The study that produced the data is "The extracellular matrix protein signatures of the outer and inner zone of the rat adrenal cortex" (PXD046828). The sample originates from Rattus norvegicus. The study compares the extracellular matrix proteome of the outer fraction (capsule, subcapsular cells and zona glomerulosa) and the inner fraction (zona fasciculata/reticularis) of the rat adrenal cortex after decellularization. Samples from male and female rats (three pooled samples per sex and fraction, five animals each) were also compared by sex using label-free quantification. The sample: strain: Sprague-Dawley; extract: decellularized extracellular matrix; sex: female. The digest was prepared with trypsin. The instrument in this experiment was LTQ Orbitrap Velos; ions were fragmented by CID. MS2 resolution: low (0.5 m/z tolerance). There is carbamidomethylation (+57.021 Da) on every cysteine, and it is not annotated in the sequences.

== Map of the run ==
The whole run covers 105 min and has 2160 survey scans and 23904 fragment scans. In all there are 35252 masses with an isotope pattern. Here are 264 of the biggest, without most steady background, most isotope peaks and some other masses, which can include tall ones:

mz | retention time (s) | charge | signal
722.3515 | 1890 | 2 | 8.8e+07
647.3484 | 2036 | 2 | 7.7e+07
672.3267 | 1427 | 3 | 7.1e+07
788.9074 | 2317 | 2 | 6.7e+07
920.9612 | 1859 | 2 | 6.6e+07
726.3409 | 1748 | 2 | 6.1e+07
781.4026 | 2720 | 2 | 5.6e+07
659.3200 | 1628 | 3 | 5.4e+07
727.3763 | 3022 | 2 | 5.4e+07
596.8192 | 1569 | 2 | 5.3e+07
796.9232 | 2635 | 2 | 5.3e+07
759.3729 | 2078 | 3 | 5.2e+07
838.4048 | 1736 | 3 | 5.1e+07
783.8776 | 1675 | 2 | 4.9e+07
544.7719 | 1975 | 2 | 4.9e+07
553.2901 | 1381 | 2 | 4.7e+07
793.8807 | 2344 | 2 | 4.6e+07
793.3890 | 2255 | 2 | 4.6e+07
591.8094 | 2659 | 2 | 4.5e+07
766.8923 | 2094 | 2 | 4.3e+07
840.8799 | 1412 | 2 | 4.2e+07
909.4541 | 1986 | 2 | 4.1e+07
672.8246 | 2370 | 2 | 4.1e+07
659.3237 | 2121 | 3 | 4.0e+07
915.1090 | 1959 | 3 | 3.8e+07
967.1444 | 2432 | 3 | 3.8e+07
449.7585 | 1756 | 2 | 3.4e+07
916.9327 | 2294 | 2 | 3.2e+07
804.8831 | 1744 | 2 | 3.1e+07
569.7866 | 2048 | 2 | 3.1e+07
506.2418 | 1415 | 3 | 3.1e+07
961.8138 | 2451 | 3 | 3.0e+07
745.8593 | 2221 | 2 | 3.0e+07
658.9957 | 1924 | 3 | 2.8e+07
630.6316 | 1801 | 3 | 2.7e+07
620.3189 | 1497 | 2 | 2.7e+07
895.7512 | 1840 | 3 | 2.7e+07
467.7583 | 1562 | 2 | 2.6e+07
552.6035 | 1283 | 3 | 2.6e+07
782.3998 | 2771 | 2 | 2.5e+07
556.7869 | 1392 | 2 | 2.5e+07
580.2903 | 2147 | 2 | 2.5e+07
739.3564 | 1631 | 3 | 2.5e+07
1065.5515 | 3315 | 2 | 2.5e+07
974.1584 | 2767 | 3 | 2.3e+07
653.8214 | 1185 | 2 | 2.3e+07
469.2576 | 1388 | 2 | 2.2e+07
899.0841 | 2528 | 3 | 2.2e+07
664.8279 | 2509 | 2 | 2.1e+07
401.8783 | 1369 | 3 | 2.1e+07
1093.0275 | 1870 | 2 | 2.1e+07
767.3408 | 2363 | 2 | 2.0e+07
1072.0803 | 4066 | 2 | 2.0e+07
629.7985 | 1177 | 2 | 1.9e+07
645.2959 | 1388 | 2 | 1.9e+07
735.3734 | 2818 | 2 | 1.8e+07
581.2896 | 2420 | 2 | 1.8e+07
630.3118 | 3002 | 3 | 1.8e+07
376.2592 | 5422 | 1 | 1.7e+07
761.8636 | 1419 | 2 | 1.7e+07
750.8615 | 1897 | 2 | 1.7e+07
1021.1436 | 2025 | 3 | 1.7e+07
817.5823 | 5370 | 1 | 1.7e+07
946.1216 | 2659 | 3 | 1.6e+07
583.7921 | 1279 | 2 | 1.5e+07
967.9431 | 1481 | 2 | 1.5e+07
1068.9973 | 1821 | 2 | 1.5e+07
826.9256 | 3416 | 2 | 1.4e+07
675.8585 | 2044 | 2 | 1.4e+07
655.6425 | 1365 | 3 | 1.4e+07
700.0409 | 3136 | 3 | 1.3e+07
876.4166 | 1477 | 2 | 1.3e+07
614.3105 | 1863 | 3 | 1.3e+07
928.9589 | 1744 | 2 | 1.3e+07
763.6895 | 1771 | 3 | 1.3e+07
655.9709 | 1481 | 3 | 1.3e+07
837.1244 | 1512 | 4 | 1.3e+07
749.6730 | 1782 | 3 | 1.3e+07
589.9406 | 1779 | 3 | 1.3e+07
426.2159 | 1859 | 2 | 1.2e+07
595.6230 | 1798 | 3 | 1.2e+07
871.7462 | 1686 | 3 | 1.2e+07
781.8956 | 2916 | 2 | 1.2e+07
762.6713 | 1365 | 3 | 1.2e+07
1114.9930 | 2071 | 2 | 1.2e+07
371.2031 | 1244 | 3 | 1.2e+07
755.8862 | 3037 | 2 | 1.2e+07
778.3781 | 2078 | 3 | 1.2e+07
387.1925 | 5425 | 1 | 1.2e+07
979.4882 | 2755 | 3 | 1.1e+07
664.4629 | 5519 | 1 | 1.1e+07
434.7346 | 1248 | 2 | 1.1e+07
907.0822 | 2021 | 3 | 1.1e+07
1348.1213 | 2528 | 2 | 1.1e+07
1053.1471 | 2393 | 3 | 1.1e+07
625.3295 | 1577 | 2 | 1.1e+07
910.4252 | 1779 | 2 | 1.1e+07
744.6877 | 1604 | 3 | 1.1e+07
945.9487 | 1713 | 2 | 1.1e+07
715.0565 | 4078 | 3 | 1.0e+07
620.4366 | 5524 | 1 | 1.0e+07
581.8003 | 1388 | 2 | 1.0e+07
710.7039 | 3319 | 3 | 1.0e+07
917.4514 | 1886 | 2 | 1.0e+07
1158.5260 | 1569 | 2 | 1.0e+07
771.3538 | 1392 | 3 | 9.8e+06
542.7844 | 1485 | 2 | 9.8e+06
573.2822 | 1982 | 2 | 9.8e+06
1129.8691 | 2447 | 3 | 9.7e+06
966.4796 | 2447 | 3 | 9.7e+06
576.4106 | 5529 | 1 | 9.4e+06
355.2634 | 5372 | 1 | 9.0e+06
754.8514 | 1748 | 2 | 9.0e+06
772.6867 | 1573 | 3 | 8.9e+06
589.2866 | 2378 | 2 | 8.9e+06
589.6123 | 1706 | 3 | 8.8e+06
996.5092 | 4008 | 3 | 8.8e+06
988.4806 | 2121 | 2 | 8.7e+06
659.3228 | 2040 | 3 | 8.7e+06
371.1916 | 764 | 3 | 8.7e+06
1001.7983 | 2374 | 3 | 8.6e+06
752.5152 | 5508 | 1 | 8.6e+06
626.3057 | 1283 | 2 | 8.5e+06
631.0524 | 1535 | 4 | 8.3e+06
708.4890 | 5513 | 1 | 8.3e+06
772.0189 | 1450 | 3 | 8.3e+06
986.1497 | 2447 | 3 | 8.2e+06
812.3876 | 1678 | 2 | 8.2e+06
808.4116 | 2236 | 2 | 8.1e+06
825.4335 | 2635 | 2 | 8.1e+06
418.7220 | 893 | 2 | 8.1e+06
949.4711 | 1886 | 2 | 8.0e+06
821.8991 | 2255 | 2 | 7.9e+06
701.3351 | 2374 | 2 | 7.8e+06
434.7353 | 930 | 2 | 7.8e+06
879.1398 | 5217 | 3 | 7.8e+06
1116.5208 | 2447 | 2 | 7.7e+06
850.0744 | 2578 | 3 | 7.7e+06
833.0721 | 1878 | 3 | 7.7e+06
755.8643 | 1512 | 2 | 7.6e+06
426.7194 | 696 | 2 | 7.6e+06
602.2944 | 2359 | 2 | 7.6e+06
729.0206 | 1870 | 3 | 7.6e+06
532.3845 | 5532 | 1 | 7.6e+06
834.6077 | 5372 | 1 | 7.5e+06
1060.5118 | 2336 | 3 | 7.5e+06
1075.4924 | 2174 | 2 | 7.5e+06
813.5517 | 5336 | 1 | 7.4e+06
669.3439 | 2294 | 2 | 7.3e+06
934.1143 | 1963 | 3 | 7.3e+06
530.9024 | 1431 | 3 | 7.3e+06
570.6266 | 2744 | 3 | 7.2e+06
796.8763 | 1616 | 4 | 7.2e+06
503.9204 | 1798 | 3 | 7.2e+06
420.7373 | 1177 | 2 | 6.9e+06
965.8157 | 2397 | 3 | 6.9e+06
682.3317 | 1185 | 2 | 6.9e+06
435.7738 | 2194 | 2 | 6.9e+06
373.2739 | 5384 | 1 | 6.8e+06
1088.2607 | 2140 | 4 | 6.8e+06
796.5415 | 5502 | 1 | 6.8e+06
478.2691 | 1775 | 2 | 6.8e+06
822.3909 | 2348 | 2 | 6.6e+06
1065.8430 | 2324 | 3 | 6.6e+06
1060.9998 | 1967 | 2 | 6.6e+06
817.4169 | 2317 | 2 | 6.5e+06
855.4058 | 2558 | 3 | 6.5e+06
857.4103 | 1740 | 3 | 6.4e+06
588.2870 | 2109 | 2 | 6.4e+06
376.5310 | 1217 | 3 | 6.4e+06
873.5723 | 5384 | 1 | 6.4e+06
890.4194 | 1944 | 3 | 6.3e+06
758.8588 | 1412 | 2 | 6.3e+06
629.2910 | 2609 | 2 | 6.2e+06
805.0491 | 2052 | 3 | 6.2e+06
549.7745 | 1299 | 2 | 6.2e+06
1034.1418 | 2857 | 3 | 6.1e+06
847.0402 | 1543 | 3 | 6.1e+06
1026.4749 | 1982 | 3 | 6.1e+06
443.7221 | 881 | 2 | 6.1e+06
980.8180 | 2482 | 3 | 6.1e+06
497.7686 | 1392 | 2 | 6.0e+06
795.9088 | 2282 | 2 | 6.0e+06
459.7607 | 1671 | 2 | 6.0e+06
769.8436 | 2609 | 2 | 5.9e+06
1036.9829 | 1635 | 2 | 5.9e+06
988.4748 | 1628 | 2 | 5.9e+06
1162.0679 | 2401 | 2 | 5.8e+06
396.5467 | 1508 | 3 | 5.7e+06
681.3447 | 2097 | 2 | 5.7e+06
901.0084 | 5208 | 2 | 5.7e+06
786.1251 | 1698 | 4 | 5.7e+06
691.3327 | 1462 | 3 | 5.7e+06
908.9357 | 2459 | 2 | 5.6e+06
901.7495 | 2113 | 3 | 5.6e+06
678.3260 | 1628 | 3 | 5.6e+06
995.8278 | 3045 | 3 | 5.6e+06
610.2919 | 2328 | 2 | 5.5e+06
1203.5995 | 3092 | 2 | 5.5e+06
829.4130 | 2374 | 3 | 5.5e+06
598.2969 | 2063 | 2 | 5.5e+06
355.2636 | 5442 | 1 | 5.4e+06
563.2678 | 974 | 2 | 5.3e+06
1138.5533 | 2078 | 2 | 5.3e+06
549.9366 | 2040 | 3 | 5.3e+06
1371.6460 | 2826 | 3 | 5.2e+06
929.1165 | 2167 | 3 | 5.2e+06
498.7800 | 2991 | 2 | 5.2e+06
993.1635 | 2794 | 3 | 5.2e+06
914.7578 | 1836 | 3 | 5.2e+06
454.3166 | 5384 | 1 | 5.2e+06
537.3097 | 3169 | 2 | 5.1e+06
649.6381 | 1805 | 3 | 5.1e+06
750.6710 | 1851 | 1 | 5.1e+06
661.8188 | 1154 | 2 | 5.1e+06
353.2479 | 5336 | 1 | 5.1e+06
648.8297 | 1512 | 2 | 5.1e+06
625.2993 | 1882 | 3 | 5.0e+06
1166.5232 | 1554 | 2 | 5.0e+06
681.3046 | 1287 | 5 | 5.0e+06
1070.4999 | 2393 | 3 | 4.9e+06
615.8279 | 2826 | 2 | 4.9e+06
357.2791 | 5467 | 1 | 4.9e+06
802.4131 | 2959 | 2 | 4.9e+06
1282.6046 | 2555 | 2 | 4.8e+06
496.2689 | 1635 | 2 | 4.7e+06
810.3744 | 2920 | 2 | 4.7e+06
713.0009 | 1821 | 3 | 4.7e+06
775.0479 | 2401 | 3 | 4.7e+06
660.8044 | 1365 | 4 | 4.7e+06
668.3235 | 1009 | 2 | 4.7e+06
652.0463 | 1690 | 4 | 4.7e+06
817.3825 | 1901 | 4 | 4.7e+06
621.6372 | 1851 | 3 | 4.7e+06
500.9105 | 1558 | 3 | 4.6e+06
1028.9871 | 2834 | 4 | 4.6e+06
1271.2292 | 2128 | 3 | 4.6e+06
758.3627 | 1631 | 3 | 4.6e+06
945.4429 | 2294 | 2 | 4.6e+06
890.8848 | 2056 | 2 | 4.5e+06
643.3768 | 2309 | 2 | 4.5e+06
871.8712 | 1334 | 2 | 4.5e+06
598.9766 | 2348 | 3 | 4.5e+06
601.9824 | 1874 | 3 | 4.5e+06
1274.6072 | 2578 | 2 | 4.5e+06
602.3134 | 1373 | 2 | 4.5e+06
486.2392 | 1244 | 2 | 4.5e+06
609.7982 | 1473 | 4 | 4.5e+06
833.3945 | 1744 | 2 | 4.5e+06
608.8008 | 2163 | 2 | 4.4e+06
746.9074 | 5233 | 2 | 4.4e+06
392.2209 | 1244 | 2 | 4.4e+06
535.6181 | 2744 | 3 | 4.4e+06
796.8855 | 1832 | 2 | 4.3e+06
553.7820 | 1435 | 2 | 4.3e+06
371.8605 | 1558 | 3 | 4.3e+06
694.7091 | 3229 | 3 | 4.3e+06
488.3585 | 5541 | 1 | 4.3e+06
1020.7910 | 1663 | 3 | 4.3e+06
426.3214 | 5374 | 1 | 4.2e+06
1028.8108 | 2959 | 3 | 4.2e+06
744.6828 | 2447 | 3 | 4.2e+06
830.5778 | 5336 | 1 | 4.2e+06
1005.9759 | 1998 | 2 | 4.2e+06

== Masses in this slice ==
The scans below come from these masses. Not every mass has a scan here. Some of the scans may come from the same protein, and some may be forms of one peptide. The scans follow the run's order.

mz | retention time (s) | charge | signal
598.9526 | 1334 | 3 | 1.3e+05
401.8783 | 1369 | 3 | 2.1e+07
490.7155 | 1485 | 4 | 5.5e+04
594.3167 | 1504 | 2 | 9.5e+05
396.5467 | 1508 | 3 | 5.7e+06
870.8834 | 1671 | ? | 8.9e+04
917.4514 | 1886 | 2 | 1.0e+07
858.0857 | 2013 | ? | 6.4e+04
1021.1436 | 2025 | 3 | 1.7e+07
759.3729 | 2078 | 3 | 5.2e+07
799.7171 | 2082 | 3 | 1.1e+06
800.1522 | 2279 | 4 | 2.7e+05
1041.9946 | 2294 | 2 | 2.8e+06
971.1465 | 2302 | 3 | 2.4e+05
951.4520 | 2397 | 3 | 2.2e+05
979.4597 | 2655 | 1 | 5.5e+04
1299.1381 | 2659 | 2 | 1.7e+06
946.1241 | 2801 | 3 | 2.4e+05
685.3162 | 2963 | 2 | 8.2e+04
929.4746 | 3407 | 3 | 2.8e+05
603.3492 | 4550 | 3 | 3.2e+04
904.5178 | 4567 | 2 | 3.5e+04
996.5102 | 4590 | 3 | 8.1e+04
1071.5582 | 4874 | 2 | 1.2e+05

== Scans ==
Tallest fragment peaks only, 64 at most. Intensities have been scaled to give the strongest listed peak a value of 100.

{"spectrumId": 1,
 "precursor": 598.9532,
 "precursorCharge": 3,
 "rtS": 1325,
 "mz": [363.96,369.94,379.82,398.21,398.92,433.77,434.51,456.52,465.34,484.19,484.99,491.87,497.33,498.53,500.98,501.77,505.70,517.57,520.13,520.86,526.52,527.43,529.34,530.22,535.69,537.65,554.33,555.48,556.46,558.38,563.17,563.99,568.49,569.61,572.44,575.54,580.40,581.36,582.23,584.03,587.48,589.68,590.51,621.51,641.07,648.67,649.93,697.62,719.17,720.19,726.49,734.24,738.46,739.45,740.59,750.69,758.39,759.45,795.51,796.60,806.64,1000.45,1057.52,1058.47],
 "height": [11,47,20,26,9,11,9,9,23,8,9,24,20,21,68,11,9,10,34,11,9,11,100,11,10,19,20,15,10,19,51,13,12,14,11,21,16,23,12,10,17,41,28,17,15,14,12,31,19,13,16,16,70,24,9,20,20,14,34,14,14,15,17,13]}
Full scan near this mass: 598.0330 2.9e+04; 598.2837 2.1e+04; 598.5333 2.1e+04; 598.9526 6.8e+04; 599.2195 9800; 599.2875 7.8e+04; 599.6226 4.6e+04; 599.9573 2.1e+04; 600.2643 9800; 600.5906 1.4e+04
Assignment: GASGDRGEAGAAGPSGPAGPR [90%]
Identified fragments:
369.94 → y(8)^2+
433.77 → y(10)^2+
465.34 → b(11)^2+
497.33 → y(5)
500.98 → b(12)^2+
529.34 → b(13)^2+
554.33 → y(6)
621.51 → b(15)^2+
649.93 → b(16)^2+
738.46 → y(8)
739.45 → y(8) 13C
795.51 → y(9)
796.60 → y(9) 13C
1000.45 → b(12)
1057.52 → b(13)
1058.47 → b(13) 13C

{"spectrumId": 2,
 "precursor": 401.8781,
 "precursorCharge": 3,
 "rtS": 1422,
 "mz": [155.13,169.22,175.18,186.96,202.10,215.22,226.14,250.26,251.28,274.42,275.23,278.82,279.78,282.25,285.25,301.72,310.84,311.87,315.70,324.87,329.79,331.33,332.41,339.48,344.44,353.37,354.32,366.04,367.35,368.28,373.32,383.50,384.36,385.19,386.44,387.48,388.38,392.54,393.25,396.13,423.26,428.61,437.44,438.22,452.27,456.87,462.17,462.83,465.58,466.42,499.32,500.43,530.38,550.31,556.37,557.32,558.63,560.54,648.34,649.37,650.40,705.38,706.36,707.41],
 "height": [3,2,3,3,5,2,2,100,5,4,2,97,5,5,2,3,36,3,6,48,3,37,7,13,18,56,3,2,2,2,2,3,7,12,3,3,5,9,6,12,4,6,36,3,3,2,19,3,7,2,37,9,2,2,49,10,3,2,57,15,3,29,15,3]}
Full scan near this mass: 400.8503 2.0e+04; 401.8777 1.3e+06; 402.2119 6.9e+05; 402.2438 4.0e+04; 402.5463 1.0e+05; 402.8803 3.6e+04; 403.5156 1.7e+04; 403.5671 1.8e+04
Assignment: SGHP(ox)GPVGPAGVR [75%]
Identified fragments:
175.18 → y(1)
250.26 → y(5)^2+
278.82 → y(6)^2+
282.25 → b(3)
324.87 → b(7)^2+
331.33 → y(3)
344.44 → b(8)-H2O^2+
353.37 → b(8)^2+
385.19 → y(4)-NH3
396.13 → parent-H2O^3+
437.44 → b(10)^2+
452.27 → b(5)
462.17 → y(10)^2+
499.32 → y(5)
500.43 → y(5) 13C
556.37 → y(6)
557.32 → y(6) 13C
648.34 → b(7)
649.37 → b(7) 13C
705.38 → b(8)
706.36 → b(8) 13C

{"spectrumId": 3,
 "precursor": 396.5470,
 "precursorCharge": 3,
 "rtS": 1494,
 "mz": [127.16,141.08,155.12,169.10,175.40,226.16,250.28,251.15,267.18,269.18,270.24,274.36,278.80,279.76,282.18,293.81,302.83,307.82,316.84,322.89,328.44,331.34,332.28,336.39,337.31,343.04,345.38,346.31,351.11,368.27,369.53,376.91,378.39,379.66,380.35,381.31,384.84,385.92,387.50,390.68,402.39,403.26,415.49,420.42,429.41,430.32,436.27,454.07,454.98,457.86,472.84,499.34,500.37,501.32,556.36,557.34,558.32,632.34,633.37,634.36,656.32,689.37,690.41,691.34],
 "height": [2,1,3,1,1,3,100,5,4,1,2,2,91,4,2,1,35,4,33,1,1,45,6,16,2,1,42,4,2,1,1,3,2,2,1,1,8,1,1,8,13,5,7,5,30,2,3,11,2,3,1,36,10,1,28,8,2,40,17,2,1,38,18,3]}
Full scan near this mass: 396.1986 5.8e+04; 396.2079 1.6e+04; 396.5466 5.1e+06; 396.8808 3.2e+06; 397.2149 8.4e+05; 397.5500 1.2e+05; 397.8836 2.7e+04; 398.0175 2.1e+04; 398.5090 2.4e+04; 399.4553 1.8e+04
Assignment: SGHPGPVGPAGVR [99%]
Identified fragments:
250.28 → y(5)^2+
267.18 → b(6)^2+
274.36 → y(2)
278.80 → y(6)^2+
282.18 → b(3)
316.84 → b(7)^2+
331.34 → y(3)
336.39 → b(8)-H2O^2+
345.38 → b(8)^2+
376.91 → y(8)^2+
402.39 → y(4)
403.26 → y(4) 13C
429.41 → b(10)^2+
436.27 → b(5)
454.07 → y(10)^2+
457.86 → b(11)^2+
499.34 → y(5)
500.37 → y(5) 13C
556.36 → y(6)
557.34 → y(6) 13C
632.34 → b(7)
633.37 → b(7) 13C
689.37 → b(8)
690.41 → b(8) 13C

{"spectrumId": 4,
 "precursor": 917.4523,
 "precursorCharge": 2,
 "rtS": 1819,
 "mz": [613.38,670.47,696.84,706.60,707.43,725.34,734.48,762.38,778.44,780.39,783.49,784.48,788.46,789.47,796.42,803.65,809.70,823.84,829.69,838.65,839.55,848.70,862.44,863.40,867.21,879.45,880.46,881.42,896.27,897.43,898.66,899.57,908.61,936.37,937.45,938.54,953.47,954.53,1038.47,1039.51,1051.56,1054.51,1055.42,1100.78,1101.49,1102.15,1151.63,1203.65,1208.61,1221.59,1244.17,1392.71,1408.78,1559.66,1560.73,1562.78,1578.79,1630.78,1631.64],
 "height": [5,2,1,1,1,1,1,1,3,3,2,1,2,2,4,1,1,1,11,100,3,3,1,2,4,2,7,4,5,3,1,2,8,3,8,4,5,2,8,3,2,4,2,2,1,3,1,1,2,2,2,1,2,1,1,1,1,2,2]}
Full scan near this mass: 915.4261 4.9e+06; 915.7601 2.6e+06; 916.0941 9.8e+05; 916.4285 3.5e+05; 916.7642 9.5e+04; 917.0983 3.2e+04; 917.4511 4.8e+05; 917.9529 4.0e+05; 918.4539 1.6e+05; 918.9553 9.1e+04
Assignment: TGP(ox)P(ox)GPSGITGPP(ox)GPP(ox)GAAGK [65%]
Identified fragments:
613.38 → y(7)
670.47 → y(8)
778.44 → b(9)-H2O
783.49 → y(9)
784.48 → y(9) 13C
796.42 → b(9)
829.69 → y(19)-H2O^2+
838.65 → y(19)^2+
880.46 → y(10)
881.42 → y(10) 13C
897.43 → b(10)
908.61 → parent-H2O^2+
936.37 → b(11)-H2O
937.45 → y(11)
938.54 → y(11) 13C
1038.47 → y(12)
1039.51 → y(12) 13C
1221.59 → b(14)
1630.78 → b(19)
1631.64 → b(19) 13C

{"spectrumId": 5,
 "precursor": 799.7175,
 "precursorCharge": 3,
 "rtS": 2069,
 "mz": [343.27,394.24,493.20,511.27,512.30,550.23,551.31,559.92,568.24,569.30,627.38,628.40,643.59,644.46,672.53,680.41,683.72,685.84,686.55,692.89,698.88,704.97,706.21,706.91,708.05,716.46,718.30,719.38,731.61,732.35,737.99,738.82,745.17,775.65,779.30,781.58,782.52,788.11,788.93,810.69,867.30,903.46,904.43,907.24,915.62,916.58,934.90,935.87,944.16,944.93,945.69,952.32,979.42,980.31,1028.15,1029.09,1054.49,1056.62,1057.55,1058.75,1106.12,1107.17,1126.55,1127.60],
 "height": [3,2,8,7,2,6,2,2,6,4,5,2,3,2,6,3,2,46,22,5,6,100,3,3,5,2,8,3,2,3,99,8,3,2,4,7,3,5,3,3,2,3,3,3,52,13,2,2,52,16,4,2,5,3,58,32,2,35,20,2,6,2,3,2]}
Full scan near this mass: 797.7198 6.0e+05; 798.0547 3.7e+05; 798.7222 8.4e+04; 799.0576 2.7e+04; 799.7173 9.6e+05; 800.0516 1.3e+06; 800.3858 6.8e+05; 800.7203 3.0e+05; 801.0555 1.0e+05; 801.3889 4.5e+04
Assignment: unidentified

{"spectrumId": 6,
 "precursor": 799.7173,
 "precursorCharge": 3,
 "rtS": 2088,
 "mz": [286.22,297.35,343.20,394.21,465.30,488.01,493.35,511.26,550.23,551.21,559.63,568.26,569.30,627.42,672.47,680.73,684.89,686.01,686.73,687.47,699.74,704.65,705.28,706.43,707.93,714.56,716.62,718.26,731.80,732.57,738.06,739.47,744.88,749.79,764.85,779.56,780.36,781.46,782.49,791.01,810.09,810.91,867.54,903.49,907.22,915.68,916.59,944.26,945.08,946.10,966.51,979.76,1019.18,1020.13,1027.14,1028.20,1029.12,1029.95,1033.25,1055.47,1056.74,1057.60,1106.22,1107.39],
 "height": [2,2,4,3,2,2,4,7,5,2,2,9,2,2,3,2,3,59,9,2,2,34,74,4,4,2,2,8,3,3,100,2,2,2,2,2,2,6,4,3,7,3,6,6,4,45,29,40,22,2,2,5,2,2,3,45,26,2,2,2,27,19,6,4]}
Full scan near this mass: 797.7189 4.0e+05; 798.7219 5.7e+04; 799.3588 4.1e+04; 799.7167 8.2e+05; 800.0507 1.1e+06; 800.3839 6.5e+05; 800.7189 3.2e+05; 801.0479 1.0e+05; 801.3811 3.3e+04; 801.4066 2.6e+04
Assignment: GEVGPAGPNGFAGP(ox)AGSAGQP(ox)GAKGEK [35%]
Identified fragments:
286.22 → b(3)
343.20 → b(4)
511.26 → b(6)
550.23 → b(7)-H2O
551.21 → b(7)-H2O 13C
568.26 → b(7)
569.30 → b(7) 13C
672.47 → y(15)^2+
686.01 → y(23)^3+
704.65 → y(24)^3+
707.93 → y(16)^2+
738.06 → y(25)^3+
781.46 → y(17)^2+
810.09 → y(18)^2+
915.68 → y(20)^2+
944.26 → y(21)^2+
979.76 → y(22)^2+
1028.20 → y(23)^2+
1056.74 → y(24)^2+
1106.22 → y(25)^2+

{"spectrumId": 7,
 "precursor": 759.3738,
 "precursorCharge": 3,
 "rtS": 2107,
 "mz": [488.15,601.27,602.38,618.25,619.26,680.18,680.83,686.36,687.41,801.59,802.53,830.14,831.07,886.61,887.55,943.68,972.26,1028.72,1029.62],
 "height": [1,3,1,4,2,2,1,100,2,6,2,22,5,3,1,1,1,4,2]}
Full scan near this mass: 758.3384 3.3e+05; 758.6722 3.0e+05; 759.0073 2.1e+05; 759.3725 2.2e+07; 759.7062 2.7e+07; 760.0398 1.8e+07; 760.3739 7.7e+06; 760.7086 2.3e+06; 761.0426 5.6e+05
Assignment: GYP(ox)GNIGPTGAAGAP(ox)GPHGSVGPAGK [30%]
Identified fragments:
618.25 → b(6)
619.26 → b(6) 13C
801.59 → y(19)^2+
830.14 → y(20)^2+
886.61 → y(21)^2+

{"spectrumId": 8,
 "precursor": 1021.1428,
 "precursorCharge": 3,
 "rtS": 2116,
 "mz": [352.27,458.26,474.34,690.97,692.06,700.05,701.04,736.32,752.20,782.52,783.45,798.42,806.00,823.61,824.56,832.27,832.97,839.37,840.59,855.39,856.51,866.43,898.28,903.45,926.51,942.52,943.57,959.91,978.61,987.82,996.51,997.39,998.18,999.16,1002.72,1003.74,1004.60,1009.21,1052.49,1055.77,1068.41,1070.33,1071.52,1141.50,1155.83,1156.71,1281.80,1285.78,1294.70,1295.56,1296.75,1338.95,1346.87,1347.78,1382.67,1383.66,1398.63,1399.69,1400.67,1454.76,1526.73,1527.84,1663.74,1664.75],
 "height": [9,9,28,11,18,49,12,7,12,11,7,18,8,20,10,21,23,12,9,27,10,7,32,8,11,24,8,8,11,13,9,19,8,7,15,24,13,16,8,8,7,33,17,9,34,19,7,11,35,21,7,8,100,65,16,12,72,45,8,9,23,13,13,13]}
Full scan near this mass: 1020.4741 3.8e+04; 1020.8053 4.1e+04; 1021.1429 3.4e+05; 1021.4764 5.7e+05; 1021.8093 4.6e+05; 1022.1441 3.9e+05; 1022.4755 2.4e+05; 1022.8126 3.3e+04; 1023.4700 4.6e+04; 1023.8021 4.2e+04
Assignment: GPSGAP(ox)GPDGNKGEAGAVGAP(ox)GSAGASGPGGLP(ox)GER [35%]
Identified fragments:
474.34 → y(4)
700.05 → y(16)^2+
798.42 → y(8)
823.61 → b(20)-H2O^2+
832.27 → b(20)^2+
855.39 → y(9)
856.51 → y(9) 13C
898.28 → y(31)^3+
942.52 → y(10)
943.57 → y(10) 13C
996.51 → b(24)^2+ or y(11)-NH3
1052.49 → y(12)-H2O
1070.33 → y(25)^2+ or y(12)
1141.50 → y(13)
1155.83 → y(27)^2+
1285.78 → b(32)-H2O^2+ or y(15)
1294.70 → b(32)^2+
1346.87 → y(31)^2+
1398.63 → y(16)
1399.69 → y(16) 13C
1526.73 → y(18)
1527.84 → y(18) 13C
1663.74 → b(20)
1664.75 → b(20) 13C

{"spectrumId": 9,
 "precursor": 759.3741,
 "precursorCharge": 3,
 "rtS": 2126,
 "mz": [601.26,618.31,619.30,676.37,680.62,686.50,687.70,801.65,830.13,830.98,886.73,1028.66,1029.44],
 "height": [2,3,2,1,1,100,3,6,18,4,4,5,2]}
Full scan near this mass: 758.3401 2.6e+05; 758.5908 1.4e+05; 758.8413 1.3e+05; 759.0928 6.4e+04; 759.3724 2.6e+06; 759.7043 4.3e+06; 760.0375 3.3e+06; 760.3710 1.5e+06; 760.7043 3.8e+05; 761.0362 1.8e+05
Assignment: GYP(ox)GNIGPTGAAGAP(ox)GPHGSVGPAGK [30%]; or GYP(ox)GNIGP(ox)TGAAGAPGPHGSVGPAGK [5%]
The site of the modification is ambiguous.
Identified fragments (first sequence):
618.31 → b(6)
801.65 → y(19)^2+
830.13 → y(20)^2+
886.73 → y(21)^2+

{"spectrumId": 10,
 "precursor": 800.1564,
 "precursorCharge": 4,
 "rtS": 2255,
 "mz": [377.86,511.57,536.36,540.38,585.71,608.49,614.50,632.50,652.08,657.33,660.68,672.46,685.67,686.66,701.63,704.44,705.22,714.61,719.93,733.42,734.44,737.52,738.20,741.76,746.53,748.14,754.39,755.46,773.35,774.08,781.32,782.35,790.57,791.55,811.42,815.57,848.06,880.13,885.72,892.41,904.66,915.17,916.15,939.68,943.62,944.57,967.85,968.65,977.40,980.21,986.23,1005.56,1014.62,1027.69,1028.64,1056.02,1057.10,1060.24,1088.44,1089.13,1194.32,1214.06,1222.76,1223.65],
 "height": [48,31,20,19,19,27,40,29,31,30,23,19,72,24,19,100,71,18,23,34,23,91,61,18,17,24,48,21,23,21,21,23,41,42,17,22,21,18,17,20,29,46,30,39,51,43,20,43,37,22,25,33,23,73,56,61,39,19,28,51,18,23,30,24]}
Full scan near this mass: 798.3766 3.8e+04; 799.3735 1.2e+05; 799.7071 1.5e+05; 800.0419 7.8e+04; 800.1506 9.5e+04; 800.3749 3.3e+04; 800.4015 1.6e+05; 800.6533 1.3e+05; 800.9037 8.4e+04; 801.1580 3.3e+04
Assignment: GTKGP(ox)KGENGIVGPTGP(ox)VGAAGPSGPNGPP(ox)GPAGSR [10%]; or GTKGP(ox)KGENGIVGP(ox)TGPVGAAGPSGPNGPP(ox)GPAGSR [10%]; or GTKGPKGENGIVGP(ox)TGP(ox)VGAAGPSGPNGPP(ox)GPAGSR [10%]
The site of the modification is ambiguous.
Identified fragments (first sequence):
377.86 → y(8)^2+
540.38 → y(12)^2+
632.50 → y(14)^2+
657.33 → y(7)
754.39 → y(8)
755.46 → y(8) 13C
790.57 → b(17)^2+
811.42 → y(9)
815.57 → b(28)^3+
848.06 → b(29)^3+
939.68 → b(21)^2+
1060.24 → b(24)^2+
1088.44 → b(25)^2+
1194.32 → b(27)^2+
1222.76 → b(28)^2+

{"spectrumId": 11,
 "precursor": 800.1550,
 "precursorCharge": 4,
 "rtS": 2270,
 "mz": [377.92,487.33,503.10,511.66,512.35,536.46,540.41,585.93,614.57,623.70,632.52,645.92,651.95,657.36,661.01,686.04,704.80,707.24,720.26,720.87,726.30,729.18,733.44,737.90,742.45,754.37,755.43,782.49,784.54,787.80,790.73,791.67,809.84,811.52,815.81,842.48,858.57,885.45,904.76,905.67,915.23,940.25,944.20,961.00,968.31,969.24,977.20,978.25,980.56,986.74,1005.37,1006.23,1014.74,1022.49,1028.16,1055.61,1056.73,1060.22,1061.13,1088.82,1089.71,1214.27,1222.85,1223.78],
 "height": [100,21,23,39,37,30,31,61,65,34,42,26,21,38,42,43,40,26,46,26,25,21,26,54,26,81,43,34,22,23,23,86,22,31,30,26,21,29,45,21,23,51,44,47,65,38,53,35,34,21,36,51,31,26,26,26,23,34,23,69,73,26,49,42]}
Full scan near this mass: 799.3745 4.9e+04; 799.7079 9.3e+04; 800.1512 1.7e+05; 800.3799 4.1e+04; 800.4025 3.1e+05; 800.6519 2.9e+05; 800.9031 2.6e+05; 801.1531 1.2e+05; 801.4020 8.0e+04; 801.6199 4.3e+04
Assignment: GTKGP(ox)KGENGIVGP(ox)TGPVGAAGPSGPNGPP(ox)GPAGSR [15%]; or GTKGP(ox)KGENGIVGPTGP(ox)VGAAGPSGPNGPP(ox)GPAGSR [10%]; or GTKGPKGENGIVGP(ox)TGP(ox)VGAAGPSGPNGPP(ox)GPAGSR [5%]
The site of the modification is ambiguous.
Identified fragments (first sequence):
487.33 → y(5)
645.92 → b(22)^3+
657.36 → y(7)
707.24 → b(24)^3+
726.30 → b(25)^3+
754.37 → y(8)
755.43 → y(8) 13C
809.84 → y(19)^2+
811.52 → y(9)
815.81 → b(28)^3+
858.57 → y(20)^2+
885.45 → b(9)
968.31 → b(22)^2+
1022.49 → y(11)
1055.61 → b(11)
1060.22 → b(24)^2+
1088.82 → b(25)^2+
1222.85 → b(28)^2+

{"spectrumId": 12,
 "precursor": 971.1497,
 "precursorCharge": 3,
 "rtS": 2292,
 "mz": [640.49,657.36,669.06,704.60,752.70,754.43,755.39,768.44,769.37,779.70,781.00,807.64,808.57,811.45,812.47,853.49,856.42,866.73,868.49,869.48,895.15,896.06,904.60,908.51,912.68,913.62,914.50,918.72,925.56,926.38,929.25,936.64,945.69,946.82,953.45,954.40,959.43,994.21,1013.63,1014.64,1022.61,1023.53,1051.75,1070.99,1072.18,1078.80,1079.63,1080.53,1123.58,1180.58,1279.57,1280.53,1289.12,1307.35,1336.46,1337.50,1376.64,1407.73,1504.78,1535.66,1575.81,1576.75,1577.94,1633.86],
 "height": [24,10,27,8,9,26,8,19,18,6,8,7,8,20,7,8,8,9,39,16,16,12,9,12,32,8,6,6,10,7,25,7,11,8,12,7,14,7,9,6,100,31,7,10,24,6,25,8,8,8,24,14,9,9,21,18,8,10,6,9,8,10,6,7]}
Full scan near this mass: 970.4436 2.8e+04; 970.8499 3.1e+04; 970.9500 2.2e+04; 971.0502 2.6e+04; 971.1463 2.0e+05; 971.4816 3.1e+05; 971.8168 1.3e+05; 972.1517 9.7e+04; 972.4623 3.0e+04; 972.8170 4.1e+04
Assignment: GP(ox)KGENGIVGPTGPVGAAGP(ox)SGPNGPP(ox)GPAGSR [60%]
Identified fragments:
640.49 → y(14)^2+ or y(7)-NH3
657.36 → y(7)
669.06 → y(15)^2+
704.60 → y(16)^2+
754.43 → y(8)
755.39 → y(8) 13C
768.44 → y(18)^2+
811.45 → y(9)
812.47 → y(9) 13C
866.73 → y(20)^2+
868.49 → b(9)
869.48 → b(9) 13C
895.15 → y(21)^2+
925.56 → y(10) or b(10)
945.69 → y(22)^2+ or b(22)^2+
1013.63 → y(24)-H2O^2+
1072.18 → y(25)^2+
1079.63 → y(12) or b(25)^2+
1123.58 → b(12)
1180.58 → b(13)
1279.57 → y(14)
1280.53 → y(14) 13C
1307.35 → y(30)^2+
1336.46 → y(15)
1337.50 → y(15) 13C
1376.64 → b(15)
1407.73 → y(16)
1504.78 → b(17)
1535.66 → y(18)
1575.81 → b(18)

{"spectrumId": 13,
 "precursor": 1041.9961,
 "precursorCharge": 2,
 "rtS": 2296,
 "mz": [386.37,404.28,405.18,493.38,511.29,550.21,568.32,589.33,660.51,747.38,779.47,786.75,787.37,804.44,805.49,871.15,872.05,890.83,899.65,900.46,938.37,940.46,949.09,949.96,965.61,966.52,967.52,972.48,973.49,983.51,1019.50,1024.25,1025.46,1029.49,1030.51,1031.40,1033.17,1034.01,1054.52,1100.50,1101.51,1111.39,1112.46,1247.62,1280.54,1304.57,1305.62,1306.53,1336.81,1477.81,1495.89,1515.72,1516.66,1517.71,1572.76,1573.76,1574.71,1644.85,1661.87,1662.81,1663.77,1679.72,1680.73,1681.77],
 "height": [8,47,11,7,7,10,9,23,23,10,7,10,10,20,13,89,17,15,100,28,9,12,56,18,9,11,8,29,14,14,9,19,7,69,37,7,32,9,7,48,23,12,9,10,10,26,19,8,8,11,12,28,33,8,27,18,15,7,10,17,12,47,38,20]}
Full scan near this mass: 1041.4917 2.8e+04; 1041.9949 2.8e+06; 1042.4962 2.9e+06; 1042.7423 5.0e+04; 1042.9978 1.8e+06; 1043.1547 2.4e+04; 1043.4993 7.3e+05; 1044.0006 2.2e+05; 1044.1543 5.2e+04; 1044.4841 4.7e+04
Assignment: unknown

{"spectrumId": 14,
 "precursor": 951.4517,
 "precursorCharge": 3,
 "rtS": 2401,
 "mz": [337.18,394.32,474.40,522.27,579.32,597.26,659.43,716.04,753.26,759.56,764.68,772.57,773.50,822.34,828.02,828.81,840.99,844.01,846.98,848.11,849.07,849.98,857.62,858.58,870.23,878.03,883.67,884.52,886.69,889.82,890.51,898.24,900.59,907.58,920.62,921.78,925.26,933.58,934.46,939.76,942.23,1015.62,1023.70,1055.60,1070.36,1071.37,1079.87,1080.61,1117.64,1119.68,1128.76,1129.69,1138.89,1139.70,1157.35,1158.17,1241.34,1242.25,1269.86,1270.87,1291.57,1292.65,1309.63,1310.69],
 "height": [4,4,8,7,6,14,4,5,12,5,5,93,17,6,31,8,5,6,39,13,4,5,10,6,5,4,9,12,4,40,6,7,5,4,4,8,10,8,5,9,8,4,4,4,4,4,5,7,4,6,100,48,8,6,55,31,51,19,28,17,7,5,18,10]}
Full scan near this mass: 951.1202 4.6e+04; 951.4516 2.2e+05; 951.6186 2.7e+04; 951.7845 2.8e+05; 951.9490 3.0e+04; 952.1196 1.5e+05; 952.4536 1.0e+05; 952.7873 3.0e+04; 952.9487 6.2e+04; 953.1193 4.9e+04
Assignment: GEQGPAGPP(ox)GFQGLP(ox)GP(ox)SGTAGEVGKP(ox)GER [40%]
Identified fragments:
474.40 → y(4)
522.27 → b(6)-H2O
579.32 → b(7)-H2O
597.26 → b(7)
659.43 → y(6)
716.04 → y(15)^2+
772.57 → y(16)^2+
828.02 → y(26)^3+
846.98 → y(27)^3+
857.62 → y(18)^2+
883.67 → y(28)-H2O^3+
889.82 → y(28)^3+
1015.62 → y(10)
1023.70 → y(21)^2+
1128.76 → y(23)^2+
1157.35 → y(24)^2+
1241.34 → y(26)^2+
1269.86 → y(27)^2+
1291.57 → b(14)-H2O
1309.63 → b(14)
1310.69 → b(14) 13C

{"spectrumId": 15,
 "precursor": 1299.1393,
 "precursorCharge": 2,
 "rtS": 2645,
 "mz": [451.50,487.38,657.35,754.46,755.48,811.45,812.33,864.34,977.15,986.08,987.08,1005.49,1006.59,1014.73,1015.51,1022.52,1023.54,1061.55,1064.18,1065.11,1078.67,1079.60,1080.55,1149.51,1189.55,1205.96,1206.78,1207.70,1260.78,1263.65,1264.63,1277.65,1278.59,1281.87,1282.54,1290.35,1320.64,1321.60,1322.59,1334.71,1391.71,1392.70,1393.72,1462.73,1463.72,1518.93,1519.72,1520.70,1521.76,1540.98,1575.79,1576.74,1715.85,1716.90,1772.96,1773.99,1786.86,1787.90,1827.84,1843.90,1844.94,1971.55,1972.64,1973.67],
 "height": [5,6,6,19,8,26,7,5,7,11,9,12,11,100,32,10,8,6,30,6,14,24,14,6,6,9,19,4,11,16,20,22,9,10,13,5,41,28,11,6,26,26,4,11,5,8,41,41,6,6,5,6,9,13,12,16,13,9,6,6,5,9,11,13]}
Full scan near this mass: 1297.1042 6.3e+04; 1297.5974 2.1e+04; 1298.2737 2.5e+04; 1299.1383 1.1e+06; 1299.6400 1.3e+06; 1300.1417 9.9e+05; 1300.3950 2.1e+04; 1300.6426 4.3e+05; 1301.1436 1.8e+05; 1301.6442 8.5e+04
Assignment: GENGIVGPTGPVGAAGPSGPNGPP(ox)GPAGSR [70%]
Identified fragments:
487.38 → y(5)
657.35 → y(7)
754.46 → y(8)
755.48 → y(8) 13C
811.45 → y(9)
812.33 → y(9) 13C
864.34 → b(10)-H2O
977.15 → y(23)-H2O^2+
986.08 → y(23)^2+
1005.49 → y(11)-NH3 or y(24)-H2O^2+
1014.73 → y(24)^2+
1022.52 → y(11)
1023.54 → y(11) 13C
1064.18 → y(25)^2+
1078.67 → b(12)
1079.60 → y(12)
1080.55 → y(12) 13C
1149.51 → y(13)-NH3
1189.55 → b(14)-NH3
1206.78 → b(14)
1207.70 → b(14) 13C
1263.65 → y(14)
1277.65 → b(15)
1278.59 → b(15) 13C
1290.35 → parent-H2O^2+
1320.64 → y(15)
1321.60 → y(15) 13C
1334.71 → b(16)
1391.71 → y(16)
1392.70 → y(16) 13C
1462.73 → y(17)
1463.72 → y(17) 13C
1518.93 → b(18)
1519.72 → y(18)
1520.70 → y(18) 13C
1575.79 → b(19)
1576.74 → b(19) 13C
1715.85 → y(20)
1772.96 → y(21)
1773.99 → y(21) 13C
1786.86 → b(21)
1787.90 → b(21) 13C
1843.90 → b(22)
1844.94 → b(22) 13C

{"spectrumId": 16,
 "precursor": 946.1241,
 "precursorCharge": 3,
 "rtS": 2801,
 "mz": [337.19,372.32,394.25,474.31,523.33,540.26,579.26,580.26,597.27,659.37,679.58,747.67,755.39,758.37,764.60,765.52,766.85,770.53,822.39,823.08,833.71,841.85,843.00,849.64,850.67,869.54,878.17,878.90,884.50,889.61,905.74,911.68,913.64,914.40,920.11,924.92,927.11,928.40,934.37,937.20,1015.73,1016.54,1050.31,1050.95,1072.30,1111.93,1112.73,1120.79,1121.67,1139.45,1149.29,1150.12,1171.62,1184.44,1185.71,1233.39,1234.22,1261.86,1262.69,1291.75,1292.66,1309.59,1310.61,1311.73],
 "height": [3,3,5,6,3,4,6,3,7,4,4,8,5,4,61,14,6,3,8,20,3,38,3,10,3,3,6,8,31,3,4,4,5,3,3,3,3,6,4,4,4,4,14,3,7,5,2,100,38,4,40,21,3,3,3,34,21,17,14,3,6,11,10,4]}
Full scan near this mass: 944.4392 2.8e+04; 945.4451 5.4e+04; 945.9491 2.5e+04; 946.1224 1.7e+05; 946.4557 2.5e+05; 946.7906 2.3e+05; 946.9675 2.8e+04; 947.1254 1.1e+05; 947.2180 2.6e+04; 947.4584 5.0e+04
Assignment: GEQGPAGPP(ox)GFQGLP(ox)GPSGTAGEVGKP(ox)GER [35%]
Identified fragments:
372.32 → b(4)
474.31 → y(4)
540.26 → b(6)
579.26 → b(7)-H2O
597.27 → b(7)
659.37 → y(6)
747.67 → y(23)^3+
758.37 → y(7)
764.60 → y(16)^2+
841.85 → y(27)^3+
849.64 → y(18)^2+
869.54 → y(8)-H2O
884.50 → y(28)^3+
913.64 → y(19)^2+
1072.30 → y(22)^2+
1120.79 → y(23)^2+
1139.45 → b(12)
1149.29 → y(24)^2+
1233.39 → y(26)^2+
1261.86 → y(27)^2+
1292.66 → b(14)-NH3
1309.59 → b(14)
1310.61 → b(14) 13C

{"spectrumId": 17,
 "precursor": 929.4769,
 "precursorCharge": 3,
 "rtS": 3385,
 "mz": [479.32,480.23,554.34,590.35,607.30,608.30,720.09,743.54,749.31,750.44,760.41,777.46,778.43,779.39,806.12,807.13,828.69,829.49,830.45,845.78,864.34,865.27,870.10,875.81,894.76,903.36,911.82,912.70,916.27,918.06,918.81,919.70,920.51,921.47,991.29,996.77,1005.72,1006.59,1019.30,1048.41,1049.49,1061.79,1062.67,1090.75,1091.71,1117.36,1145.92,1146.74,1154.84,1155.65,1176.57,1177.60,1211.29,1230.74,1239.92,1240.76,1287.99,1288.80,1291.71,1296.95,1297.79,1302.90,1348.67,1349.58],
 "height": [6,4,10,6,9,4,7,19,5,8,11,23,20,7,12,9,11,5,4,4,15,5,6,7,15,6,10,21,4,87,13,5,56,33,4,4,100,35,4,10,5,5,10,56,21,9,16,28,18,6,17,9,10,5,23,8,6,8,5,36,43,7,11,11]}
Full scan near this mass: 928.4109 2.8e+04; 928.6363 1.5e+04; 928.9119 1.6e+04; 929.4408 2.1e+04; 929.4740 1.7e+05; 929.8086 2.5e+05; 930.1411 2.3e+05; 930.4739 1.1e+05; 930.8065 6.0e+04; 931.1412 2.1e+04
Assignment: GHNGLQGLP(ox)GLAGLHGDQGAP(ox)GPVGPAGPR [70%]
Identified fragments:
554.34 → y(6)
590.35 → b(6)-NH3
607.30 → b(6)
608.30 → b(6) 13C
720.09 → b(15)^2+
743.54 → y(16)^2+
750.44 → y(8)
760.41 → b(8)-NH3
777.46 → b(8)
806.12 → b(17)^2+
828.69 → y(18)^2+
864.34 → y(19)^2+
870.10 → b(18)^2+
920.51 → y(10)
921.47 → y(10) 13C
1005.72 → y(22)^2+
1019.30 → b(22)^2+
1048.41 → y(12)
1049.49 → y(12) 13C
1090.75 → y(24)^2+
1117.36 → b(24)^2+
1145.92 → b(25)^2+ or y(25)-H2O^2+
1154.84 → y(25)^2+
1176.57 → y(13)
1177.60 → y(13) 13C
1211.29 → y(26)^2+
1230.74 → y(27)-H2O^2+
1239.92 → y(27)^2+
1291.71 → y(14)
1296.95 → y(28)^2+
1297.79 → b(29)-H2O^2+
1348.67 → y(15)
1349.58 → y(15) 13C

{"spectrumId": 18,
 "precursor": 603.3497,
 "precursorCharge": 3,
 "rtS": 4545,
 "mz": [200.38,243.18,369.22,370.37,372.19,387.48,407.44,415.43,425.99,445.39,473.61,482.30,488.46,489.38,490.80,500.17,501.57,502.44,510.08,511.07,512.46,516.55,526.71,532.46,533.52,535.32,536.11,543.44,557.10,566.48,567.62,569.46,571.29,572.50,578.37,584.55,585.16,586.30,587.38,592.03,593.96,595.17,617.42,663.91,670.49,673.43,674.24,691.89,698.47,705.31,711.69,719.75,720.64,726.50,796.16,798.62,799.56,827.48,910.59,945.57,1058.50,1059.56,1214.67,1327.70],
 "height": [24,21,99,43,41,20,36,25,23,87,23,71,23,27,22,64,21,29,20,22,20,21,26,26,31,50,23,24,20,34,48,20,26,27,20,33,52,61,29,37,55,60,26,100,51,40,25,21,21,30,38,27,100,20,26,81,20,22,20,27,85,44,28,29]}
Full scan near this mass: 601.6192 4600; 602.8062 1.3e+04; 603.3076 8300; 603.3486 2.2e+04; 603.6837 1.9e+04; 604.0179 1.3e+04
Assignment: VSSLPLTEAPAFILPPR [99%]
Identified fragments:
369.22 → y(3)
407.44 → y(7)^2+
482.30 → y(4)
489.38 → b(10)-H2O^2+
578.37 → y(5)-NH3
595.17 → y(5)
663.91 → b(13)^2+
698.47 → b(7)
711.69 → y(13)^2+
720.64 → b(14)^2+
827.48 → b(8)
910.59 → y(8)

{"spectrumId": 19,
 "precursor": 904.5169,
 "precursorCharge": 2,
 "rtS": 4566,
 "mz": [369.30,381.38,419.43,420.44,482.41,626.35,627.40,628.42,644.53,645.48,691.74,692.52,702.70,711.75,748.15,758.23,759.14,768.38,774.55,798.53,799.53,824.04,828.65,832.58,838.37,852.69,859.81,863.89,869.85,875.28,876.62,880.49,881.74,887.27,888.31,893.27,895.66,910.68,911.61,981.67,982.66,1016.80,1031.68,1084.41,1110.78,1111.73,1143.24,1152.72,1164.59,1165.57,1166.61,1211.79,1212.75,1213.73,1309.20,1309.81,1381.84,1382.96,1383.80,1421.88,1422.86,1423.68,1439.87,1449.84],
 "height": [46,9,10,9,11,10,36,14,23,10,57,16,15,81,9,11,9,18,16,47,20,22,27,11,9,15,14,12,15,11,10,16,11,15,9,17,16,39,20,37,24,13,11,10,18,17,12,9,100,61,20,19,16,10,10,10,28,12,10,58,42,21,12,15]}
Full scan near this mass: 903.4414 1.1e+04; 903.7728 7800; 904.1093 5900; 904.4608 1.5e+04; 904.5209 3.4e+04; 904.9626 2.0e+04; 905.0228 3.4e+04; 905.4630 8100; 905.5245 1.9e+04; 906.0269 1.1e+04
The same neutral mass as scan 18, in a different charge state and at about the same time. The peaks in common include scan 18's y(3), y(4), y(8) and y(13)^2+.
Assignment: VSSLPLTEAPAFILPPR [99%]
Identified fragments:
369.30 → y(3)
482.41 → y(4)
711.75 → y(13)^2+
880.49 → b(9)-H2O
895.66 → parent-H2O^2+
910.68 → y(8)
911.61 → y(8) 13C
981.67 → y(9)
982.66 → y(9) 13C
1110.78 → y(10)
1211.79 → y(11)
1212.75 → y(11) 13C
1421.88 → y(13)
1422.86 → y(13) 13C
1439.87 → b(14)

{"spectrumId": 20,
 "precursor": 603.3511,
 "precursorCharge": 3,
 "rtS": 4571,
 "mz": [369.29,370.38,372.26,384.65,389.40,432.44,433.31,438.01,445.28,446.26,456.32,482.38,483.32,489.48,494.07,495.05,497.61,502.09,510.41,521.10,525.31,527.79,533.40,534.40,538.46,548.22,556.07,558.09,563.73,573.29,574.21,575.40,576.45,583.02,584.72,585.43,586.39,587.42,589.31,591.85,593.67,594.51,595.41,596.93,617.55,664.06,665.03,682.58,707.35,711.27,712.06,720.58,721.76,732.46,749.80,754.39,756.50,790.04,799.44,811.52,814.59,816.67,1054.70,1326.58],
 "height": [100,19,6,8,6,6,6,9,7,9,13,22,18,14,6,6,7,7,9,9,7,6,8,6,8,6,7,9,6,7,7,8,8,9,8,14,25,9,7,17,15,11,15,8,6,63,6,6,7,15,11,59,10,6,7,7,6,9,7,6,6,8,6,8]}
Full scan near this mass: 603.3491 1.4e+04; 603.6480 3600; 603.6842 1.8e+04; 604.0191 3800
The same precursor as scan 18 and at about the same time. The peaks in common include scan 18's b(13)^2+, b(14)^2+, y(3), y(4) and y(5).
Assignment: VSSLPLTEAPAFILPPR [90%]
Identified fragments:
369.29 → y(3)
370.38 → y(3) 13C
482.38 → y(4)
489.48 → b(10)-H2O^2+
556.07 → y(10)^2+
595.41 → y(5)
664.06 → b(13)^2+
711.27 → y(13)^2+ or b(14)-H2O^2+
720.58 → b(14)^2+
811.52 → y(15)^2+

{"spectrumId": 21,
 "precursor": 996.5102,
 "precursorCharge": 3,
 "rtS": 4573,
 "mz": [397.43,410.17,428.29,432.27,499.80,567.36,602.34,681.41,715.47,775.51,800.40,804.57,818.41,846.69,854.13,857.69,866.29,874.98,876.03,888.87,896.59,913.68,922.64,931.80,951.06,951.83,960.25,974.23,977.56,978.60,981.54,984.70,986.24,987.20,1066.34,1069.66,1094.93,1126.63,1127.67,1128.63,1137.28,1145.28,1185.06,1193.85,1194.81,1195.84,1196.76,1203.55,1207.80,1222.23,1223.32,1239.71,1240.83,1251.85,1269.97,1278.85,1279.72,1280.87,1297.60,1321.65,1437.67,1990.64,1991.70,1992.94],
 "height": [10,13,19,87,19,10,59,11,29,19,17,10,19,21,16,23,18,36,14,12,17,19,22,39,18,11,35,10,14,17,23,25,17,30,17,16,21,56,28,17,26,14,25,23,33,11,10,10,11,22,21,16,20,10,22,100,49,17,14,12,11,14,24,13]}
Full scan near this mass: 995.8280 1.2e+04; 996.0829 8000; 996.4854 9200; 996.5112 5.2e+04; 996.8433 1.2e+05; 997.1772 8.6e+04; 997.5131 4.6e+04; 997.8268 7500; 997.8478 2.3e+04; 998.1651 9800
Assignment: GPSGEP(ox)GTTGPP(ox)GTAGPQGLLGAP(ox)GILGLP(ox)GSR [35%]
Identified fragments:
410.17 → b(5)-H2O
428.29 → b(5)
432.27 → y(4)
499.80 → y(10)^2+
602.34 → y(6)
681.41 → b(8)-H2O
715.47 → y(7)
800.40 → b(9)
818.41 → b(19)^2+ or y(17)^2+
846.69 → y(18)^2+
874.98 → b(20)^2+
922.64 → b(21)-H2O^2+
931.80 → b(21)^2+
951.06 → b(22)-H2O^2+
960.25 → b(22)^2+
981.54 → y(10)-NH3
1066.34 → y(23)^2+
1069.66 → y(11)
1094.93 → y(24)^2+
1126.63 → y(12)
1127.67 → y(12) 13C
1137.28 → b(26)^2+
1145.28 → y(25)^2+
1193.85 → b(27)^2+
1222.23 → b(28)^2+
1239.71 → y(13)
1278.85 → b(29)^2+

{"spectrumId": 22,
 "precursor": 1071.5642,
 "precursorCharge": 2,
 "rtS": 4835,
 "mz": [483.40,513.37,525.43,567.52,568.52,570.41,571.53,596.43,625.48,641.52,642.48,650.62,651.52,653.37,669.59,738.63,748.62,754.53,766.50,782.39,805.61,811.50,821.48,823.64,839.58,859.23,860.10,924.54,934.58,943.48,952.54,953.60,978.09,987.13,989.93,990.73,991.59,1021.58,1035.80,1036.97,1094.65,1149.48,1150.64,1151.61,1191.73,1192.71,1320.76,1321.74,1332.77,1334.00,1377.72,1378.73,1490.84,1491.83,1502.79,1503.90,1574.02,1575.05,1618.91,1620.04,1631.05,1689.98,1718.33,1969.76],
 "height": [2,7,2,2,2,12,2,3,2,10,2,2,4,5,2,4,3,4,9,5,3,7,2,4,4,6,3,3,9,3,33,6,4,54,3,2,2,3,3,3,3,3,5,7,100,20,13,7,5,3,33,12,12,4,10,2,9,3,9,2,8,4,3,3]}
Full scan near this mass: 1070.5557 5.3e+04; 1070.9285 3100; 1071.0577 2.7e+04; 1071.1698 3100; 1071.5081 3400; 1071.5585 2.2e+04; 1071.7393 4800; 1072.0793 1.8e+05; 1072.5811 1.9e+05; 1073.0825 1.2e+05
Assignment: GQPGIAGALGEP(ox)GPLGIAGPP(ox)GAR [60%]
Identified fragments:
513.37 → y(5)
570.41 → y(6)
571.53 → y(6) 13C
596.43 → y(13)^2+
641.52 → y(7)
642.48 → y(7) 13C
754.53 → y(8)
805.61 → b(10)-NH3
811.50 → y(9)
924.54 → y(10)
934.58 → b(11)-NH3
1021.58 → y(11)
1191.73 → y(13)
1192.71 → y(13) 13C
1320.76 → y(14)
1321.74 → y(14) 13C
1377.72 → y(15)
1378.73 → y(15) 13C
1490.84 → y(16)
1491.83 → y(16) 13C
1618.91 → y(18)
1620.04 → y(18) 13C
1689.98 → y(19)

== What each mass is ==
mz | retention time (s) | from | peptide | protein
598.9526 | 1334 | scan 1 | GASGDRGEAGAAGPSGPAGPR | Col1a2
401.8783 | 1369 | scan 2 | SGHP(ox)GPVGPAGVR (uncertain) | Col1a2, if the peptide is right
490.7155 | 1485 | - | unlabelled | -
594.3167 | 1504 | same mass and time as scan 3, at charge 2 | SGHPGPVGPAGVR | Col1a2
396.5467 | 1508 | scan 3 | SGHPGPVGPAGVR | Col1a2
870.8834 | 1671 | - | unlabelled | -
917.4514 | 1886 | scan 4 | TGP(ox)P(ox)GPSGITGPP(ox)GPP(ox)GAAGK (uncertain) | Col1a2, if the peptide is right
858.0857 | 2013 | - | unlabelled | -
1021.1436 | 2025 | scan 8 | GPSGAP(ox)GPDGNKGEAGAVGAP(ox)GSAGASGPGGLP(ox)GER (only a guess) | Col1a2, if the peptide is right
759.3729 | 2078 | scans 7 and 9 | GYP(ox)GNIGPTGAAGAP(ox)GPHGSVGPAGK (only a guess) | Col1a2, if the peptide is right
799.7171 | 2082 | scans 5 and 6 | GEVGPAGPNGFAGP(ox)AGSAGQP(ox)GAKGEK (only a guess) | Col1a2, if the peptide is right
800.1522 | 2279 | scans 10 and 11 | GTKGP(ox)KGENGIVGP(ox)TGPVGAAGPSGPNGPP(ox)GPAGSR (only a guess) | Col1a2, if the peptide is right
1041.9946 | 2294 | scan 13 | unlabelled | -
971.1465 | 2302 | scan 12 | GP(ox)KGENGIVGPTGPVGAAGP(ox)SGPNGPP(ox)GPAGSR (uncertain) | Col1a2, if the peptide is right
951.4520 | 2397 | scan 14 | GEQGPAGPP(ox)GFQGLP(ox)GP(ox)SGTAGEVGKP(ox)GER (only a guess) | Col1a2, if the peptide is right
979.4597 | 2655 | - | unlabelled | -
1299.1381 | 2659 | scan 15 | GENGIVGPTGPVGAAGPSGPNGPP(ox)GPAGSR (uncertain) | Col1a2, if the peptide is right
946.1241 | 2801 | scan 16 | GEQGPAGPP(ox)GFQGLP(ox)GPSGTAGEVGKP(ox)GER (only a guess) | Col1a2, if the peptide is right
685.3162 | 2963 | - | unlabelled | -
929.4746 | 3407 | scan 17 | GHNGLQGLP(ox)GLAGLHGDQGAP(ox)GPVGPAGPR (uncertain) | Col1a2, if the peptide is right
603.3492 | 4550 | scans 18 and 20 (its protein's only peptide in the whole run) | VSSLPLTEAPAFILPPR | Mylk (rests on one peptide)
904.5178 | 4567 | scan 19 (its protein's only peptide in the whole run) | VSSLPLTEAPAFILPPR | Mylk (rests on one peptide)
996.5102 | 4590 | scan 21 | GPSGEP(ox)GTTGPP(ox)GTAGPQGLLGAP(ox)GILGLP(ox)GSR (only a guess) | Col1a2, if the peptide is right
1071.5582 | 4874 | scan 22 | GQPGIAGALGEP(ox)GPLGIAGPP(ox)GAR (uncertain) | Col1a2, if the peptide is right

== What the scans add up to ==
- Scans 1 and 3: 2 peptides of Collagen alpha-2(I) chain (Col1a2, P02466). These scans cover residues 694-714 and 1074-1086 of its 1372 residues. Scans 2, 4, 6, 7, 8, 9, 10, 11, 12, 14, 15, 16, 17, 21 and 22 may belong here too.